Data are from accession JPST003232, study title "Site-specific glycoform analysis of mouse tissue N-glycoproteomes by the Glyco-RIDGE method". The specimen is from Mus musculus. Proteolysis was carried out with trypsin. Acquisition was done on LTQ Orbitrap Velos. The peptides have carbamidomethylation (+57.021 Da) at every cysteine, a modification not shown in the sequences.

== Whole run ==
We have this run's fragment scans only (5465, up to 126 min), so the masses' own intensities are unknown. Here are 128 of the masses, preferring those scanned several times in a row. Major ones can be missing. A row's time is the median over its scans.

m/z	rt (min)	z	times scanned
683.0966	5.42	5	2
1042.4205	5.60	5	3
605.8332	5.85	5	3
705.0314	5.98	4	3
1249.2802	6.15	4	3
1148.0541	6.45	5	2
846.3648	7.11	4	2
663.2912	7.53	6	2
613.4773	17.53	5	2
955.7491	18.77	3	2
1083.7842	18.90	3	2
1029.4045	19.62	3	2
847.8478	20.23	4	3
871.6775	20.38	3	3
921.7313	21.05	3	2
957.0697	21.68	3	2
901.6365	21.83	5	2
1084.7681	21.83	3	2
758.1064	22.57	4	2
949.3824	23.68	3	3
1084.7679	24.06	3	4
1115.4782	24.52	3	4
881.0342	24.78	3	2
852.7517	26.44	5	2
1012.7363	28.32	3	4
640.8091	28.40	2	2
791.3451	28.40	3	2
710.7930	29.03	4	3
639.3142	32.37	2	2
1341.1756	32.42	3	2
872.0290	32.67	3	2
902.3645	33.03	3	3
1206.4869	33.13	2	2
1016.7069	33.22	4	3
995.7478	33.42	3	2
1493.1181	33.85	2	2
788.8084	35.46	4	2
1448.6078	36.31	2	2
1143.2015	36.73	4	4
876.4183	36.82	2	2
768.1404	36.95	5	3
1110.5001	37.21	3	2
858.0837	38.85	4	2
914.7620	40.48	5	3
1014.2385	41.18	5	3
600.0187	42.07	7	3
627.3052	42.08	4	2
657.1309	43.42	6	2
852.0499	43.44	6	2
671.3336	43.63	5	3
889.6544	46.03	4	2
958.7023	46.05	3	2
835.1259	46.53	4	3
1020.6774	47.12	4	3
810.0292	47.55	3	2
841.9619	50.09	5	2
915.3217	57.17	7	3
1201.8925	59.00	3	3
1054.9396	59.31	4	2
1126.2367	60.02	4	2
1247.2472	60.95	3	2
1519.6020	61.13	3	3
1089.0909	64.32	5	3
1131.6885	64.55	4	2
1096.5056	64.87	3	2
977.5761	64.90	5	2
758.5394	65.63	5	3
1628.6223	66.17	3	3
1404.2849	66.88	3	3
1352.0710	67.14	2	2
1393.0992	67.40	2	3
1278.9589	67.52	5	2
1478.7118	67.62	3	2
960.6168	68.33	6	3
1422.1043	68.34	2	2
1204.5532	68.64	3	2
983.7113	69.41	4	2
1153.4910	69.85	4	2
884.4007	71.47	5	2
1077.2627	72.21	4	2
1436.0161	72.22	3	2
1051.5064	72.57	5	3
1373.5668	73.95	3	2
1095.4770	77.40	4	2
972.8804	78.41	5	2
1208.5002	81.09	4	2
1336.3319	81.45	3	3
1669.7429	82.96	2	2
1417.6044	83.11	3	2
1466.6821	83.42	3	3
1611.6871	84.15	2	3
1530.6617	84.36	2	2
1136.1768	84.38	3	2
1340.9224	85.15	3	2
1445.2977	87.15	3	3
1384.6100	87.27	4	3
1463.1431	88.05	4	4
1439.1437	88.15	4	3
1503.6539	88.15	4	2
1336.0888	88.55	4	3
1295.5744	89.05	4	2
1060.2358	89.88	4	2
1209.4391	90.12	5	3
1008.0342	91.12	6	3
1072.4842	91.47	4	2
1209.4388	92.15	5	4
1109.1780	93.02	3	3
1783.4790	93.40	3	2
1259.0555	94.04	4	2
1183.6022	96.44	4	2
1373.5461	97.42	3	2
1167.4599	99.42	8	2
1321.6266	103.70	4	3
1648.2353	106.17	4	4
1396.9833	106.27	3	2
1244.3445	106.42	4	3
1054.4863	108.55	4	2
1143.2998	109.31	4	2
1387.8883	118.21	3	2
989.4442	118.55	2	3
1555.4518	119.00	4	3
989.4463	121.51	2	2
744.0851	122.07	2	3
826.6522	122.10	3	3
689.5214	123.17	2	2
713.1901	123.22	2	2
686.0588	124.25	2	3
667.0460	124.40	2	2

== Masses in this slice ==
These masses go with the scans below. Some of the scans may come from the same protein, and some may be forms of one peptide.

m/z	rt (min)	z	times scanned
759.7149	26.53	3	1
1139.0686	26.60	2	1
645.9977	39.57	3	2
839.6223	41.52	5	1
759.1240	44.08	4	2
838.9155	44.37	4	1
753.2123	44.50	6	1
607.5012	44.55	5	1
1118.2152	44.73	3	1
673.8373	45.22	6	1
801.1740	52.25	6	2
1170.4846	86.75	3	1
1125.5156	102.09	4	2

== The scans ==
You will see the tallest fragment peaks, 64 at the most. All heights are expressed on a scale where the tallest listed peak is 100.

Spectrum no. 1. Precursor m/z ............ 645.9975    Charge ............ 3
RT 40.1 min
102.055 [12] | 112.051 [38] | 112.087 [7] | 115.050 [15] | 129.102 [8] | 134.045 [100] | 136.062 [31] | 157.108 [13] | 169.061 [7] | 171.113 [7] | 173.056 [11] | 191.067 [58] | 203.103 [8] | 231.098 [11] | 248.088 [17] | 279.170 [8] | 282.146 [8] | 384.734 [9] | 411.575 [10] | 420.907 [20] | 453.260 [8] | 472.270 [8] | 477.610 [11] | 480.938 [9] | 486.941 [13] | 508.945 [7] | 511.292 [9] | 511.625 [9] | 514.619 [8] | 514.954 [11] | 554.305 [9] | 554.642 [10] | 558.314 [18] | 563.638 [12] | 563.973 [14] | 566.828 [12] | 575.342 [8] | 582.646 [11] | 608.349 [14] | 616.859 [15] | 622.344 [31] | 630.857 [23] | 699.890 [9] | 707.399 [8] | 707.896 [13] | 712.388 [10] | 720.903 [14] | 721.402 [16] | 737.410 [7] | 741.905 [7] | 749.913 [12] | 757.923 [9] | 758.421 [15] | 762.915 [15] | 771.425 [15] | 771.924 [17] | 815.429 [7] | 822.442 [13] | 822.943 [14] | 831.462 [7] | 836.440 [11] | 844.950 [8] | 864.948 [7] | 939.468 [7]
Top hit: RPFRPRPPQQPTTEGGD
Certainty: likely
Protein: Y-box-binding protein 2 (Ybx2, Q9Z2C8), if the peptide is right
Assigned peaks:
- 134.045: y1
- 191.067: y2
- 622.344: b10-NH3++
- 630.857: b10++
- 558.314: b9-NH3++
- 248.088: y3
- 771.924: b13-NH3++
- 721.402: b12-H2O++ isotope
- 115.050: int(GG)
- 771.425: b13-H2O++
- 720.903: b12-H2O++
- 102.055: imm(E)
- 566.828: b9++
- 231.098: int(TE)
- 836.440: b14-NH3++
- 173.056: y2-H2O
- 844.950: b14++
- 203.103: int(TT)
- 279.170: b4++
- 864.948: b15-NH3++
- 112.087: imm(R-NH3)

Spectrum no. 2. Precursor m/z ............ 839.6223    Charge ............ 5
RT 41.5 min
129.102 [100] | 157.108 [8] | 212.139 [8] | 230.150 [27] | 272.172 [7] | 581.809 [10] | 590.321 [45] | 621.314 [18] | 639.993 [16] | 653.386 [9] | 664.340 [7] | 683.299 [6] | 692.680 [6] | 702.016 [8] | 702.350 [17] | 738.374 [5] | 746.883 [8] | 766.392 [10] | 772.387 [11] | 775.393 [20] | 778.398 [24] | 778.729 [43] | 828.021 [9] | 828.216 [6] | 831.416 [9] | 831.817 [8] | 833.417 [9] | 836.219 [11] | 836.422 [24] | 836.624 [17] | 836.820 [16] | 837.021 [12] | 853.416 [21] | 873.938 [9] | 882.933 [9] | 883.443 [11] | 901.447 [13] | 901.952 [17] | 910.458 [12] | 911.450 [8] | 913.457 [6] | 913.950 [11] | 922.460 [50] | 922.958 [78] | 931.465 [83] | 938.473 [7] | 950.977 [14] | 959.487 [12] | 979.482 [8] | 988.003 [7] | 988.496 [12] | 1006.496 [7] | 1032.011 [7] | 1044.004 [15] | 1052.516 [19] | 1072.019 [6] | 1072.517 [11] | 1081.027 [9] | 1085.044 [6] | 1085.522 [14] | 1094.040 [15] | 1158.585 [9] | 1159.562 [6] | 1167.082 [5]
Top hit: RPFRPRPPQQPTTEGGDGETKPSQGPTDGSRPEPQRPR
Certainty: very likely
Protein: Y-box-binding protein 2 (Ybx2, Q9Z2C8)
Assigned peaks:
- 931.465: y17++
- 922.958: y17-NH3++
- 922.460: y17-H2O++
- 590.321: y10++
- 778.729: b21+++ isotope
- 230.150: int(TK)
- 836.422: parent-NH3^5 isotope
- 778.398: b21+++
- 775.393: y14++
- 1052.516: b19++
- 621.314: y17+++
- 836.624: parent-NH3^5 2nd isotope
- 702.350: b19+++ isotope
- 836.820: parent-NH3^5 3rd isotope
- 639.993: b17+++
- 1044.004: b19-NH3++
- 1094.040: b20-H2O++
- 950.977: b17-NH3++
- 901.447: b25+++
- 959.487: b17++
- 836.219: parent-NH3^5
- 766.392: y14-H2O++
- 581.809: y10-NH3++
- 653.386: y5
- 882.933: y16++
- 1158.585: b21-NH3++
- 873.938: y16-H2O++
- 746.883: y13++
- 212.139: int(TK-H2O)
- 702.016: b19+++
- 979.482: b18-NH3++
- 157.108: y1-H2O
- 272.172: y2
- 988.003: b18++
- 1167.082: b21++
- 738.374: y13-NH3++

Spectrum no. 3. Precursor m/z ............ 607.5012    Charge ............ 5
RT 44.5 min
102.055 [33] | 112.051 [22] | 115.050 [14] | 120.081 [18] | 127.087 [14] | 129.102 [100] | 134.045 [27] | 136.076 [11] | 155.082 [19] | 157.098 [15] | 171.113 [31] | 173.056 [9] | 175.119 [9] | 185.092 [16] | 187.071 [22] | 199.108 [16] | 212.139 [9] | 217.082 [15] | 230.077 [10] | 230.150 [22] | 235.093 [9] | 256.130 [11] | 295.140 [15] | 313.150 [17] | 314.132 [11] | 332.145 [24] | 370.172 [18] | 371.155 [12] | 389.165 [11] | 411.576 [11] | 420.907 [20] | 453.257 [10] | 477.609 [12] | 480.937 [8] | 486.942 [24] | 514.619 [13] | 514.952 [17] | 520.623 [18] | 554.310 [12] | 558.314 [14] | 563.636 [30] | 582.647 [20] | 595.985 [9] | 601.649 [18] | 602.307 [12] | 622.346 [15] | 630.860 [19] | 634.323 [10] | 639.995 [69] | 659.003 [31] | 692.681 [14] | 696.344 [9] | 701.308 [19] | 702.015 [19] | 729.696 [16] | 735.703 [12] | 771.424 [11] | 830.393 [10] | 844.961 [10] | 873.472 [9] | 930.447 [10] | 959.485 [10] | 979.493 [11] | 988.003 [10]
Against scan 2, this peptide measures about 1160.61 Da lighter. The peaks in common include that scan's b17++, b17+++, b18++ and b19+++.
Top hit: RPFRPRPPQQPTTEGGDGETKPSQGPTD
Certainty: near certain
Protein: Y-box-binding protein 2 (Ybx2, Q9Z2C8)
Assigned peaks:
- 639.995: b17+++
- 102.055: imm(E)
- 171.113: int(PT-CO)
- 659.003: b18+++
- 563.636: b14+++
- 134.045: y1
- 486.942: b12+++
- 332.145: y3
- 187.071: int(EG)
- 230.150: int(TK)
- 582.647: b15+++
- 420.907: b10+++
- 702.015: b19+++
- 155.082: int(GP)
- 630.860: b10++
- 701.308: y7
- 370.172: int(PSQG)
- 120.081: imm(F)
- 601.649: b16+++
- 520.623: b13+++
- 313.150: int(PSQ)
- 185.092: int(PS)
- 199.108: int(PT)
- 622.346: b10-NH3++
- 157.098: int(PS-CO)
- 217.082: y2-H2O
- 295.140: int(PSQ-H2O)
- 558.314: b9-NH3++
- 127.087: int(GP-CO)
- 115.050: int(GG)
- 735.703: b20+++
- 371.155: y4-H2O
- 314.132: y3-H2O
- 771.424: b13-H2O++
- 979.493: b18-NH3++
- 389.165: y4
- 256.130: int(GPT)
- 453.257: b11+++
- 230.077: int(GGD)
- 959.485: b17++
- 844.961: b14++
- 930.447: y9
- 988.003: b18++
- 173.056: int(GD)
- 873.472: b15++
- 212.139: int(TK-H2O)
- 235.093: y2

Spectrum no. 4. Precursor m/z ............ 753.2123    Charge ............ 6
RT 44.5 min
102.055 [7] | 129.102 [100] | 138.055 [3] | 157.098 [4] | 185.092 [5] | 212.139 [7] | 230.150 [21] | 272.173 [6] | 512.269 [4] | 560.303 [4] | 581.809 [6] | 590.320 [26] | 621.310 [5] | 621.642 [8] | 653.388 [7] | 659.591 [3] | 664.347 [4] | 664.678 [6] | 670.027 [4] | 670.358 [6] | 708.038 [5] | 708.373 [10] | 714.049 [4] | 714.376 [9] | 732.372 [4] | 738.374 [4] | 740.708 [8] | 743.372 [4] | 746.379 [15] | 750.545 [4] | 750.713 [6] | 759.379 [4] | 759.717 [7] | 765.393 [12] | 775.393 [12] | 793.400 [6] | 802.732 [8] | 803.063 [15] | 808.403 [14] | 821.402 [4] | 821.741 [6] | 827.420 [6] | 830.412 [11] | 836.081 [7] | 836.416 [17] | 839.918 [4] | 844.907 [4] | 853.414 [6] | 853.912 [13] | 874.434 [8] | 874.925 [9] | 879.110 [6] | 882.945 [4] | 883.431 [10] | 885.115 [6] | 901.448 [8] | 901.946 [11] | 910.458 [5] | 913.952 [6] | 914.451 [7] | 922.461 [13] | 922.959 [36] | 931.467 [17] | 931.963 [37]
Relative to scan 2, the neutral mass is about 320.16 Da heavier. Recurring here: scan 2's y2, y5, y10++ and y14++.
Top hit: YRRPFRPRPPQQPTTEGGDGETKPSQ[Deamidated]GPTDGSRPEPQRPR
Certainty: toss-up
Close rivals: YRRPFRPRPPQ[Deamidated]QPTTEGGDGETKPSQGPTDGSRPEPQRPR (long shot); YRRPFRPRPPQQ[Deamidated]PTTEGGDGETKPSQGPTDGSRPEPQRPR (long shot)
Localization is not certain.
Protein: Y-box-binding protein 2 (Ybx2, Q9Z2C8), if the peptide is right
Assigned peaks (first sequence):
- 931.963: y17++
- 922.959: y17-H2O++
- 590.320: y10++
- 836.416: y24+++
- 746.379: b19+++
- 808.403: b21+++
- 775.393: y14++
- 765.393: b20+++
- 883.431: y16++
- 708.373: b18+++ isotope
- 874.925: y16-NH3++
- 621.642: y17+++
- 874.434: y16-H2O++
- 653.388: y5
- 102.055: imm(E)
- 581.809: y10-NH3++
- 664.678: y18+++ isotope
- 272.173: y2
- 670.358: b16+++ isotope
- 708.038: b18+++
- 738.374: y13-NH3++
- 664.347: y18+++
- 839.918: y15++
- 670.027: b16+++

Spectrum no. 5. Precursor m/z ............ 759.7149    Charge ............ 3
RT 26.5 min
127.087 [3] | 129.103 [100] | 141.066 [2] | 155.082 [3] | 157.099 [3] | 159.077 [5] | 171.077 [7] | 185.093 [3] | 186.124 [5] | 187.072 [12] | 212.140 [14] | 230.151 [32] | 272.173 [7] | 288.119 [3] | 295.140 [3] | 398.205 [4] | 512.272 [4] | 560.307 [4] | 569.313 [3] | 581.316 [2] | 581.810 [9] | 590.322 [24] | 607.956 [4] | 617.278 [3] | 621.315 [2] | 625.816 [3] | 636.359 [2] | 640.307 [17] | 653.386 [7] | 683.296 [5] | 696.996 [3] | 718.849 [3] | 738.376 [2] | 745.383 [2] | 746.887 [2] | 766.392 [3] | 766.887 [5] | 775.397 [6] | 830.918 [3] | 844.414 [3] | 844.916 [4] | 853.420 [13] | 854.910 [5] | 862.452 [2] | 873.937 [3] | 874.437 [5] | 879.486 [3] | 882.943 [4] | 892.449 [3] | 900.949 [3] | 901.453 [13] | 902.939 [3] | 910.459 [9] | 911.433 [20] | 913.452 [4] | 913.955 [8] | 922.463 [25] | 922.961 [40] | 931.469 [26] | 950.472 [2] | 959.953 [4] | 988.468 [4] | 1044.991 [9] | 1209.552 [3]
Relative to scan 2, the neutral mass is about 1916.95 Da lighter. Recurring here: that scan's y2, y5, y10++, y13++, y14++, y16++ and y17++.
Top hit: GETKPSQGPTDGSRPEPQRPR
Certainty: near certain
Protein: Y-box-binding protein 2 (Ybx2, Q9Z2C8)
Assigned peaks:
- 922.961: y17-NH3++
- 931.469: y17++
- 922.463: y17-H2O++
- 590.322: y10++
- 187.072: b2
- 581.810: y10-NH3++
- 653.386: y5
- 272.173: y2
- 775.397: y14++
- 874.437: y16-NH3++
- 766.887: y14-NH3++
- 159.077: a2
- 882.943: y16++
- 398.205: b4-H2O
- 288.119: b3
- 766.392: y14-H2O++
- 830.918: y15-NH3++
- 873.937: y16-H2O++
- 879.486: y7
- 636.359: y5-NH3
- 746.887: y13++
- 581.316: y10-H2O++
- 862.452: y7-NH3
- 738.376: y13-NH3++

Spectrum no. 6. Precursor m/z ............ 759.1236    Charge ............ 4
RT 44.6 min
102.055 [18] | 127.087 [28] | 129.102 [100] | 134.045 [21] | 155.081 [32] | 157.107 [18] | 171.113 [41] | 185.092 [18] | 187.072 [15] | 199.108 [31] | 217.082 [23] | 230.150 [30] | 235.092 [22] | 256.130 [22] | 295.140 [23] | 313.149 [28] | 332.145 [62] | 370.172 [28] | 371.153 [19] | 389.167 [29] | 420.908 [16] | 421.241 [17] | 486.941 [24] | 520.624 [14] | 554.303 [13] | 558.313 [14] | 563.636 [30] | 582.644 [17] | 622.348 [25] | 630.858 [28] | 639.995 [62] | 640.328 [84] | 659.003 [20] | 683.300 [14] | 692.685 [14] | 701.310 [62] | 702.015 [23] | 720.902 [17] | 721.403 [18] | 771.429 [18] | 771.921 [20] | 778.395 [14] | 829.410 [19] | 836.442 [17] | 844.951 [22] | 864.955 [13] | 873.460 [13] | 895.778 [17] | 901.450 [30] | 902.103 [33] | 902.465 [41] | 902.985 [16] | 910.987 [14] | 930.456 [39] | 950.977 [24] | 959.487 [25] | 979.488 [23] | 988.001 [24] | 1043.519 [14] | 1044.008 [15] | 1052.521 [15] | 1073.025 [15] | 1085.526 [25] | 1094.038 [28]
The same neutral mass as scan 3, at another charge and at about the same time. The peaks in common include scan 3's b18+++, b19+++, y1, y2, y3, y4, y7 and y9.
Top hit: RPFRPRPPQQPTTEGGDGETKPSQGPTD
Certainty: near certain
Protein: Y-box-binding protein 2 (Ybx2, Q9Z2C8)
Assigned peaks:
- 640.328: b17+++ isotope
- 332.145: y3
- 639.995: b17+++
- 701.310: y7
- 171.113: int(PT-CO)
- 930.456: y9
- 155.081: int(GP)
- 199.108: int(PT)
- 901.450: b25+++
- 563.636: b14+++
- 230.150: int(TK)
- 389.167: y4
- 127.087: int(GP-CO)
- 313.149: int(PSQ)
- 370.172: int(PSQG)
- 1094.038: b20-H2O++
- 630.858: b10++
- 959.487: b17++
- 622.348: b10-NH3++
- 950.977: b17-NH3++
- 486.941: b12+++
- 988.001: b18++
- 295.140: int(PSQ-H2O)
- 217.082: y2-H2O
- 702.015: b19+++
- 979.488: b18-NH3++
- 844.951: b14++
- 256.130: int(GPT)
- 235.092: y2
- 134.045: y1
- 659.003: b18+++
- 771.921: b13-NH3++
- 371.153: y4-H2O
- 829.410: y8
- 185.092: int(PS)
- 102.055: imm(E)
- 721.403: b12-H2O++ isotope
- 771.429: b13-H2O++
- 582.644: b15+++
- 421.241: b10+++ isotope
- 720.902: b12-H2O++
- 836.442: b14-NH3++
- 420.908: b10+++
- 1052.521: b19++
- 187.072: int(EG)
- 1044.008: b19-NH3++
- 520.624: b13+++
- 558.313: b9-NH3++
- 683.300: y7-H2O
- 1043.519: b19-H2O++
- 778.395: b21+++
- 873.460: b15++
- 864.955: b15-NH3++

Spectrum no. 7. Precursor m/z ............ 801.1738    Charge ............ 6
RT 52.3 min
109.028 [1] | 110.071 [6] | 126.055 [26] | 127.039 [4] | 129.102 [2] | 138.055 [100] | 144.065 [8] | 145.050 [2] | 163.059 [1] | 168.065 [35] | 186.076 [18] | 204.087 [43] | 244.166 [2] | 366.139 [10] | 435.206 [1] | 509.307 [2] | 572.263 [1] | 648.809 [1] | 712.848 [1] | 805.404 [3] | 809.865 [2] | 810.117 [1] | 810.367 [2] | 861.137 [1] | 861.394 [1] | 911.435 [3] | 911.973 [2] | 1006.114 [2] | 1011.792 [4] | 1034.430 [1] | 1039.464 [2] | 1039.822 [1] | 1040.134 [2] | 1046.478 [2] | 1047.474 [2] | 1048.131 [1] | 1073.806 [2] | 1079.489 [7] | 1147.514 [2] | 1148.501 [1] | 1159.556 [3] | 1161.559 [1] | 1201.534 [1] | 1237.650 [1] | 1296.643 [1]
Top hit: RDCVECLLLHQGKPDNQTCHHQCK plus an N-glycan near 1769 Da; its composition is open
Certainty: very likely
Protein: Integrin beta-5 (Itgb5, O70309)
Assigned peaks:
- 138.055: HexNAc fragment oxonium
- 204.087: HexNAc oxonium
- 168.065: HexNAc-2H2O oxonium
- 186.076: HexNAc-H2O oxonium
- 366.139: HexHexNAc oxonium
- 144.065: HexNAc fragment oxonium
- 1079.489: Y1+++
- 110.071: imm(H)
- 1011.792: Y0+++
- 805.404: b13++
- 911.435: b15++
- 1159.556: b9
- 1047.474: b8 isotope
- 1046.478: b8
- 129.102: y1-H2O
- 810.367: Y1++++ 2nd isotope
- 809.865: Y1++++
- 810.117: Y1++++ isotope
- 572.263: y4
- 712.848: b11++
- 648.809: b10++
- 1296.643: b10
- 435.206: y3

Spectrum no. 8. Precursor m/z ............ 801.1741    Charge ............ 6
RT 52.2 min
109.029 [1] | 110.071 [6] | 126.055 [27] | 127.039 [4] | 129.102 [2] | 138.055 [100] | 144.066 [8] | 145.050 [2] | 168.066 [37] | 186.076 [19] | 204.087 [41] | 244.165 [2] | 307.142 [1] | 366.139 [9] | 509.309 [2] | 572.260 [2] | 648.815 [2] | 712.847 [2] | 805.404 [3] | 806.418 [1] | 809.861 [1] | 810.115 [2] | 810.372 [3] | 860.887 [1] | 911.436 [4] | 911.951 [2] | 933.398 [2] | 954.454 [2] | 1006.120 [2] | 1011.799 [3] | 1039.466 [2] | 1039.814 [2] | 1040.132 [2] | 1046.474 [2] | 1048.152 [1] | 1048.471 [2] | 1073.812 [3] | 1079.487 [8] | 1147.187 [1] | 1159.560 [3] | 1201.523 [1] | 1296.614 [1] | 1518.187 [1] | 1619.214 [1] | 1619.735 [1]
Top hit: RDCVECLLLHQGKPDNQTCHHQCK, glycosylated (about 1769 Da of glycan, composition uncertain)
Certainty: very likely
Protein: Integrin beta-5 (Itgb5, O70309)
Assigned peaks:
- 138.055: HexNAc fragment oxonium
- 204.087: HexNAc oxonium
- 168.066: HexNAc-2H2O oxonium
- 186.076: HexNAc-H2O oxonium
- 366.139: HexHexNAc oxonium
- 1079.487: Y1+++
- 144.066: HexNAc fragment oxonium
- 110.071: imm(H)
- 911.436: b15++
- 805.404: b13++
- 1011.799: Y0+++
- 1159.560: b9
- 810.372: Y1++++ 2nd isotope
- 1046.474: b8
- 572.260: y4
- 129.102: y1-H2O
- 712.847: b11++
- 810.115: Y1++++ isotope
- 648.815: b10++
- 933.398: b7
- 1296.614: b10
- 1147.187: Y2+++
- 809.861: Y1++++
- 307.142: y2

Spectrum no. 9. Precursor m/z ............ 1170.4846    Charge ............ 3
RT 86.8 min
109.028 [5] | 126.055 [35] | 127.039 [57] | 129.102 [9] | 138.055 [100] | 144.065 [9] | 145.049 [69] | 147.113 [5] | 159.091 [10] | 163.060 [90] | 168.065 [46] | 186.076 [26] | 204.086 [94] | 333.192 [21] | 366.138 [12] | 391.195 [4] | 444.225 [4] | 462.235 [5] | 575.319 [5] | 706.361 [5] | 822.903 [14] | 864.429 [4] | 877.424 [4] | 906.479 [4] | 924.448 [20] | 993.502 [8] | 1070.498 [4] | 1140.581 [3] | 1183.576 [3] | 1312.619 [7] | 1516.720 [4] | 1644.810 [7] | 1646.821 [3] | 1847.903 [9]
Top hit: KFDN[Glycan:HexNAc2Hex9]FSSLMLEWK
Certainty: very likely
Protein: Nuclear pore membrane glycoprotein 210-like (Nup210l, Q9D2F7)
Assigned peaks:
- 138.055: HexNAc fragment oxonium
- 204.086: HexNAc oxonium
- 168.065: HexNAc-2H2O oxonium
- 186.076: HexNAc-H2O oxonium
- 333.192: y2
- 924.448: Y1++
- 822.903: Y0++
- 366.138: HexHexNAc oxonium
- 159.091: imm(W)
- 129.102: y1-H2O
- 144.065: HexNAc fragment oxonium
- 1847.903: Y1
- 993.502: y8
- 1644.810: Y0
- 1312.619: b11
- 706.361: y5
- 462.235: y3
- 147.113: y1
- 575.319: y4
- 444.225: y3-H2O
- 1516.720: y12
- 906.479: y7
- 1070.498: b9
- 391.195: b3
- 1183.576: b10
- 1140.581: y9

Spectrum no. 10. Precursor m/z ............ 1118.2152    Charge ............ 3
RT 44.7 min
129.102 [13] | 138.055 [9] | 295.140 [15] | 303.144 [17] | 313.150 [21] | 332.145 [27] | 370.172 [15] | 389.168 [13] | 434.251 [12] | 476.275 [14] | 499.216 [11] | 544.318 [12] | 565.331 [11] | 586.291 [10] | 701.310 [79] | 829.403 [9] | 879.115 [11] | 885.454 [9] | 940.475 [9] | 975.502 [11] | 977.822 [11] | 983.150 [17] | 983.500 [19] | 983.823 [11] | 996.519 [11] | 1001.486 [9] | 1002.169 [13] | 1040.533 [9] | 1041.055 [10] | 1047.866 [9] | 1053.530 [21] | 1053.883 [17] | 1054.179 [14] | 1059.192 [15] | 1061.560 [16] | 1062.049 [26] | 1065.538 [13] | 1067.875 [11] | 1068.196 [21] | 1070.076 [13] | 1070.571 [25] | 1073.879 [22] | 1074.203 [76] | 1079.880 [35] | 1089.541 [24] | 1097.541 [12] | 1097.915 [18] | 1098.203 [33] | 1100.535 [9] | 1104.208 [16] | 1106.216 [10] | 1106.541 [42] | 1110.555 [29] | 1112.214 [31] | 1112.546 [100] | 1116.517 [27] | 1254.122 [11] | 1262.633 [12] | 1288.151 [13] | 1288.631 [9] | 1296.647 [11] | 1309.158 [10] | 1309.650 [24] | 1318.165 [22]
Relative to scan 3, this peptide measures about 319.15 Da heavier. Recurring here: that scan's y3, y4 and y7.
Top hit: YRRPFRPRPPQQPTTEGGDGETKPSQGPTD
Certainty: very likely
Protein: Y-box-binding protein 2 (Ybx2, Q9Z2C8)
Assigned peaks:
- 1112.546: parent-NH3+++
- 701.310: y7
- 1112.214: parent-H2O+++
- 1110.555: b19-NH3++
- 1116.517: y11
- 332.145: y3
- 1318.165: b23-NH3++
- 313.150: int(PSQ)
- 303.144: b2-NH3
- 1061.560: b18++
- 295.140: int(PSQ-H2O)
- 370.172: int(PSQG)
- 476.275: b3
- 389.168: y4
- 1262.633: b22++
- 1254.122: b22-NH3++
- 499.216: y5-H2O
- 565.331: b8++
- 829.403: y8

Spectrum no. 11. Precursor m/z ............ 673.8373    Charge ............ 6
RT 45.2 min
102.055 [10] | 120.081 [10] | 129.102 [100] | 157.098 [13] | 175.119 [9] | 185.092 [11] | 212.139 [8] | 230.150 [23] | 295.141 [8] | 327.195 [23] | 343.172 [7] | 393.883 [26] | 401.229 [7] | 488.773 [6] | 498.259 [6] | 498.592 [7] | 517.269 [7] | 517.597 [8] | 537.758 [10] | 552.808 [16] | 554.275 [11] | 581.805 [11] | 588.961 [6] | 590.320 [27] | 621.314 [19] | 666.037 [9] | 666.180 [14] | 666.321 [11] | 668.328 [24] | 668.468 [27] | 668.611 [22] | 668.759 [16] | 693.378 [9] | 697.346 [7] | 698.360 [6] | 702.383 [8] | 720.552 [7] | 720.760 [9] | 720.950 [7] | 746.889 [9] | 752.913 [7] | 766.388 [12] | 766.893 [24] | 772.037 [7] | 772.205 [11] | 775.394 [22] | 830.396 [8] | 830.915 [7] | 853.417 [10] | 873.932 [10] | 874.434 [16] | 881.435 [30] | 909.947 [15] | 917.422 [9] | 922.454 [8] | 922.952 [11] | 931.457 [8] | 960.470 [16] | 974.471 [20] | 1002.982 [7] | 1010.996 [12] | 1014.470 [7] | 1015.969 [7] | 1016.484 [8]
Against scan 2, this peptide measures about 156.09 Da lighter. The peaks in common include scan 2's y10++, y13++, y14++, y17++ and y17+++. Moved by the same mass, divided by the ion's charge: that scan's b17++ to 881.435 (b16++ here), b18++ to 909.947 (b17++ here), b19++ to 974.471 (b18++ here).
Top hit: PFRPRPPQQPTTEGGDGETKPSQGPTDGSRPEPQRPR
Certainty: very likely
Protein: Y-box-binding protein 2 (Ybx2, Q9Z2C8)
Assigned peaks:
- 881.435: b16++
- 590.320: y10++
- 393.883: y10+++
- 766.893: b13++
- 230.150: int(TK)
- 327.195: y5++
- 775.394: y14++
- 974.471: b18++
- 621.314: y17+++
- 552.808: b9++
- 874.434: y16-NH3++
- 909.947: b17++
- 157.098: int(PS-CO)
- 766.388: y14-H2O++
- 185.092: int(PS)
- 581.805: y10-NH3++
- 922.952: y17-NH3++
- 120.081: imm(F)
- 873.932: y16-H2O++
- 102.055: imm(E)
- 746.889: y13++
- 175.119: y1
- 693.378: b12-H2O++
- 212.139: int(TK-H2O)
- 931.457: y17++
- 1016.484: b19-NH3++
- 922.454: y17-H2O++
- 702.383: b12++
- 517.269: y14+++
- 830.915: y15-NH3++
- 498.592: y13+++ isotope
- 401.229: b3
- 698.360: y12++
- 498.259: y13+++
- 588.961: y16+++
- 488.773: b8++

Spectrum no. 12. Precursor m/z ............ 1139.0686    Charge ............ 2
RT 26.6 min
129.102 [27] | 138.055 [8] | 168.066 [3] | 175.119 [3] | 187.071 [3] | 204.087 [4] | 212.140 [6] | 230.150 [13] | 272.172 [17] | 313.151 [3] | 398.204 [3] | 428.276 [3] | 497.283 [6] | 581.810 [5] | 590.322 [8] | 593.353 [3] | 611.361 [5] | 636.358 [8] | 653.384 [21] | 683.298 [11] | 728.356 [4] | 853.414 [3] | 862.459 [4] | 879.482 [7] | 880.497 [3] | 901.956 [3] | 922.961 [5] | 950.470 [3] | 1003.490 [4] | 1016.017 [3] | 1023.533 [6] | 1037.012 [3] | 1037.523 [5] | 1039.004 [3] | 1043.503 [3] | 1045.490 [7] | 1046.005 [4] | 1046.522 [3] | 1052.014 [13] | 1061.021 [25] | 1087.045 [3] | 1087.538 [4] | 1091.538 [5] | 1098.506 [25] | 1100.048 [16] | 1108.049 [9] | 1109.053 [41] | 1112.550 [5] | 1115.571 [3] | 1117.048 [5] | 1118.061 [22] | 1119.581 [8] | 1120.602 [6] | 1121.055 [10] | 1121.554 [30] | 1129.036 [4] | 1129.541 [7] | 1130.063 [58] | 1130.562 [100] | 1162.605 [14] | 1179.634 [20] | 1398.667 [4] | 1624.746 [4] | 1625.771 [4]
The same neutral mass as scan 5, at another charge and at about the same time. Shared peaks include scan 5's b2, y2, y5, y7 and y10++.
Top hit: GETKPSQGPTDGSRPEPQRPR
Certainty: very likely
Protein: Y-box-binding protein 2 (Ybx2, Q9Z2C8)
Assigned peaks:
- 1130.562: parent-NH3++
- 1130.063: parent-H2O++
- 1098.506: b11
- 653.384: y5
- 1179.634: y10
- 272.172: y2
- 1162.605: y10-NH3
- 1052.014: b20++
- 230.150: int(TK)
- 590.322: y10++
- 636.358: y5-NH3
- 879.482: y7
- 212.140: int(TK-H2O)
- 581.810: y10-NH3++
- 922.961: y17-NH3++
- 1037.523: y19-NH3++
- 1624.746: b16
- 728.356: b7
- 862.459: y7-NH3
- 1003.490: b19++
- 1398.667: b14
- 1043.503: b20-NH3++
- 175.119: y1
- 187.071: b2
- 313.151: int(PSQ)
- 428.276: y3
- 398.204: b4-H2O

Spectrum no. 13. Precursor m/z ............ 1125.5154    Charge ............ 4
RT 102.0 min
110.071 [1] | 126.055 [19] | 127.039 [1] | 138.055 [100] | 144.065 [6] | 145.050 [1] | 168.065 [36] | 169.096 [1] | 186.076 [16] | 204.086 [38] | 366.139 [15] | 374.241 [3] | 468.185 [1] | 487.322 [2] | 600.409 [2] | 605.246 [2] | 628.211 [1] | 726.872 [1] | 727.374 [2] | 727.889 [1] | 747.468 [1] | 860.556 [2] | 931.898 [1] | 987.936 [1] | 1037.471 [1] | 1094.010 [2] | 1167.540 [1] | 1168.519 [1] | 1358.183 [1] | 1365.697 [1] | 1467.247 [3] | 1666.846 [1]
Top hit: NSHECPLDRNSSNFLVLFLINIK plus an N-glycan near 1769 Da; its composition is open
Certainty: very likely
Protein: Protein GPR108 (Gpr108, Q91WD0)
Assigned peaks:
- 138.055: HexNAc fragment oxonium
- 204.086: HexNAc oxonium
- 168.065: HexNAc-2H2O oxonium
- 186.076: HexNAc-H2O oxonium
- 366.139: HexHexNAc oxonium
- 144.065: HexNAc fragment oxonium
- 374.241: y3
- 1467.247: Y1++
- 487.322: y4
- 600.409: y5
- 860.556: y7
- 747.468: y6
- 1365.697: Y0++
- 110.071: imm(H)
- 468.185: b4
- 628.211: b5

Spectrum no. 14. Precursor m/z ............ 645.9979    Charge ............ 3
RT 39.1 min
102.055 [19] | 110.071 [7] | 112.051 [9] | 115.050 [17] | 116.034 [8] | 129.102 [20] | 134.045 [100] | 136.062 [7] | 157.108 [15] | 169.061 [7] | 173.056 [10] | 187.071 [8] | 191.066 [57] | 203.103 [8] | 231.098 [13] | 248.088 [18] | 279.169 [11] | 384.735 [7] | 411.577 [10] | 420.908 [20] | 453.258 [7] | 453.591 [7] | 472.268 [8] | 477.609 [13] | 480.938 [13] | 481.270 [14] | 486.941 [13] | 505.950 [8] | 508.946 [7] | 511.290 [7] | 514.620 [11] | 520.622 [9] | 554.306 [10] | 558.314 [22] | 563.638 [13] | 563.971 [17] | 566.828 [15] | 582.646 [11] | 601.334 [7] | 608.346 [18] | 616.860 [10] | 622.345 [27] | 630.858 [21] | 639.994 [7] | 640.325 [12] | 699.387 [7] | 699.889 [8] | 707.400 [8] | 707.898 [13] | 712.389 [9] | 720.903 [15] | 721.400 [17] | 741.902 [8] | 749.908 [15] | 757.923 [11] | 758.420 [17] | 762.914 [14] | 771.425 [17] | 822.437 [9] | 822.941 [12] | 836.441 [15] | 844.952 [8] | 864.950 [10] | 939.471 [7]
Relative to scan 6, this peptide measures about 1097.49 Da lighter. The peaks in common include scan 6's b10++, b14++ and y1.
Top hit: RPFRPRPPQQPTTEGGD
Certainty: likely
Protein: Y-box-binding protein 2 (Ybx2, Q9Z2C8), if the peptide is right
Assigned peaks:
- 134.045: y1
- 191.066: y2
- 622.345: b10-NH3++
- 558.314: b9-NH3++
- 630.858: b10++
- 102.055: imm(E)
- 248.088: y3
- 771.425: b13-H2O++
- 721.400: b12-NH3++
- 115.050: int(GG)
- 720.903: b12-H2O++
- 566.828: b9++
- 836.441: b14-NH3++
- 231.098: int(TE)
- 640.325: parent-NH3+++
- 279.169: b4++
- 173.056: y2-H2O
- 864.950: b15-NH3++
- 116.034: y1-H2O
- 844.952: b14++
- 203.103: int(TT)
- 187.071: int(EG)
- 169.061: int(EG-H2O)
- 639.994: parent-H2O+++

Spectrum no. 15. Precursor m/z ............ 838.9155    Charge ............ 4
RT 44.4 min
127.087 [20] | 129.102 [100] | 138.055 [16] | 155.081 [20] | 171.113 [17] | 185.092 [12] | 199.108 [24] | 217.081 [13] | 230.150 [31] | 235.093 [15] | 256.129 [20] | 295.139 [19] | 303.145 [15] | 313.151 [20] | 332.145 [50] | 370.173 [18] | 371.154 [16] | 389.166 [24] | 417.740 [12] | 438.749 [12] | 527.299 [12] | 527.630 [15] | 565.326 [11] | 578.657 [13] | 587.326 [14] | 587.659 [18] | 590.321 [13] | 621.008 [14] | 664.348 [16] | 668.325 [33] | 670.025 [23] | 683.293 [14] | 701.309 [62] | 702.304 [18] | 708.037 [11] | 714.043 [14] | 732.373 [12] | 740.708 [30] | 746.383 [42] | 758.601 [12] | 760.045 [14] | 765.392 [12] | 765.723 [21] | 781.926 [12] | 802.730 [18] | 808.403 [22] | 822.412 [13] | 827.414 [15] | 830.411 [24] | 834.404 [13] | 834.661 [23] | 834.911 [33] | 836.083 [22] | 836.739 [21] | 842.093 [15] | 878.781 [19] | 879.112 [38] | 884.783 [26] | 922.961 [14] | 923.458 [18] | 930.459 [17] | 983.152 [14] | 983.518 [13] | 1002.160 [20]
The same neutral mass as scan 10, at another charge and at about the same time. Recurring here: scan 10's b8++, y3, y4 and y7.
Top hit: YRRPFRPRPPQQPTTEGGDGETKPSQGPTD
Certainty: very likely
Protein: Y-box-binding protein 2 (Ybx2, Q9Z2C8)
Assigned peaks:
- 701.309: y7
- 332.145: y3
- 746.383: b19+++
- 834.911: parent-NH3++++ isotope
- 884.783: b23+++
- 389.166: y4
- 670.025: b16+++
- 834.661: parent-NH3++++
- 808.403: b21+++
- 765.723: b20+++ isotope
- 313.151: int(PSQ)
- 256.129: int(GPT)
- 295.139: int(PSQ-H2O)
- 370.173: int(PSQG)
- 930.459: y9
- 371.154: y4-H2O
- 842.093: b22+++
- 527.630: b12+++ isotope
- 303.145: b2-NH3
- 235.093: y2
- 683.293: y7-H2O
- 834.404: parent-H2O++++
- 217.081: y2-H2O
- 765.392: b20+++
- 781.926: b12-NH3++
- 527.299: b12+++
- 438.749: b6++
- 565.326: b8++
- 708.037: b18+++

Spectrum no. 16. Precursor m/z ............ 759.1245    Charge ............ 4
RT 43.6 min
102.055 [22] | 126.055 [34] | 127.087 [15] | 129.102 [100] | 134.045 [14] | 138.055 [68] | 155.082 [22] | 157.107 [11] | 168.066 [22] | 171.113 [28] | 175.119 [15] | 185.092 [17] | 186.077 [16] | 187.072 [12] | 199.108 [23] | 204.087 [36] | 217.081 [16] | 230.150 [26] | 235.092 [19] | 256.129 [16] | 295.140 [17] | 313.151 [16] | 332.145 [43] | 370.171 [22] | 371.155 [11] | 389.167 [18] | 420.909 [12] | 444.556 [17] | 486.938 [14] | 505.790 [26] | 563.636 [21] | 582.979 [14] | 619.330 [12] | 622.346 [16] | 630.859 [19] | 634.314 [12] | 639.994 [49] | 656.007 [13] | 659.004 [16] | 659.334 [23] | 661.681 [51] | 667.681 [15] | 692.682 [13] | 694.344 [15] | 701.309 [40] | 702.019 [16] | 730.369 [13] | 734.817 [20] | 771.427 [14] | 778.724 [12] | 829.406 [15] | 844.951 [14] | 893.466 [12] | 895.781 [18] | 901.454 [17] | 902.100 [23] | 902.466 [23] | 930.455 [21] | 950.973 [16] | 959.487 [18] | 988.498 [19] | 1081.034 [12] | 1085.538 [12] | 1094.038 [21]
Same neutral mass as scan 3, in a different charge state. The peaks in common include scan 3's b18+++, b19+++, y1, y2, y3, y4, y7 and y9.
Top hit: RPFRPRPPQQPTTEGGDGETKPSQGPTD
Certainty: very likely
Protein: Y-box-binding protein 2 (Ybx2, Q9Z2C8)
Assigned peaks:
- 639.994: b17+++
- 332.145: y3
- 701.309: y7
- 659.334: b18+++ isotope
- 370.171: int(PSQG)
- 102.055: imm(E)
- 1094.038: b20-H2O++
- 563.636: b14+++
- 930.455: y9
- 630.859: b10++
- 235.092: y2
- 389.167: y4
- 959.487: b17++
- 901.454: b25+++
- 295.140: int(PSQ-H2O)
- 702.019: b19+++
- 313.151: int(PSQ)
- 256.129: int(GPT)
- 217.081: y2-H2O
- 622.346: b10-NH3++
- 659.004: b18+++
- 950.973: b17-NH3++
- 829.406: y8
- 844.951: b14++
- 771.427: b13-H2O++
- 486.938: b12+++
- 134.045: y1
- 420.909: b10+++
- 893.466: b16-NH3++
- 371.155: y4-H2O

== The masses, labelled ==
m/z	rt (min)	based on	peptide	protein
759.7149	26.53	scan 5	GETKPSQGPTDGSRPEPQRPR	Ybx2
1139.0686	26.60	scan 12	GETKPSQGPTDGSRPEPQRPR	Ybx2
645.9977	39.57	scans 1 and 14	RPFRPRPPQQPTTEGGD (uncertain)	Ybx2, if the peptide is right
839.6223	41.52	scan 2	RPFRPRPPQQPTTEGGDGETKPSQGPTDGSRPEPQRPR	Ybx2
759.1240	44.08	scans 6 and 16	RPFRPRPPQQPTTEGGDGETKPSQGPTD	Ybx2
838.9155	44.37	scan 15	YRRPFRPRPPQQPTTEGGDGETKPSQGPTD	Ybx2
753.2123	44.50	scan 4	YRRPFRPRPPQQPTTEGGDGETKPSQ[Deamidated]GPTDGSRPEPQRPR (uncertain)	Ybx2, if the peptide is right
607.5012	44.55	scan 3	RPFRPRPPQQPTTEGGDGETKPSQGPTD	Ybx2
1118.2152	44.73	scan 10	YRRPFRPRPPQQPTTEGGDGETKPSQGPTD	Ybx2
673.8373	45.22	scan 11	PFRPRPPQQPTTEGGDGETKPSQGPTDGSRPEPQRPR	Ybx2
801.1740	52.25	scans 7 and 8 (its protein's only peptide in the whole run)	RDCVECLLLHQGKPDNQTCHHQCK carrying about 1769 Da of N-glycan of unsettled composition	Itgb5 (rests on one peptide)
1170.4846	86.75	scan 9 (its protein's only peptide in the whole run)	KFDN[Glycan:HexNAc2Hex9]FSSLMLEWK	Nup210l (rests on one peptide)
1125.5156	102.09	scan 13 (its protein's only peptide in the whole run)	NSHECPLDRNSSNFLVLFLINIK carrying about 1769 Da of N-glycan of unsettled composition	Gpr108 (rests on one peptide)

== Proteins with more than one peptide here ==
- Scans 2, 3, 5, 6, 10, 11, 12, 15 and 16: 5 peptides of Y-box-binding protein 2 (Ybx2, Q9Z2C8). These scans cover residues 283-322 of its 360 residues. Scans 1, 4 and 14 may belong here too.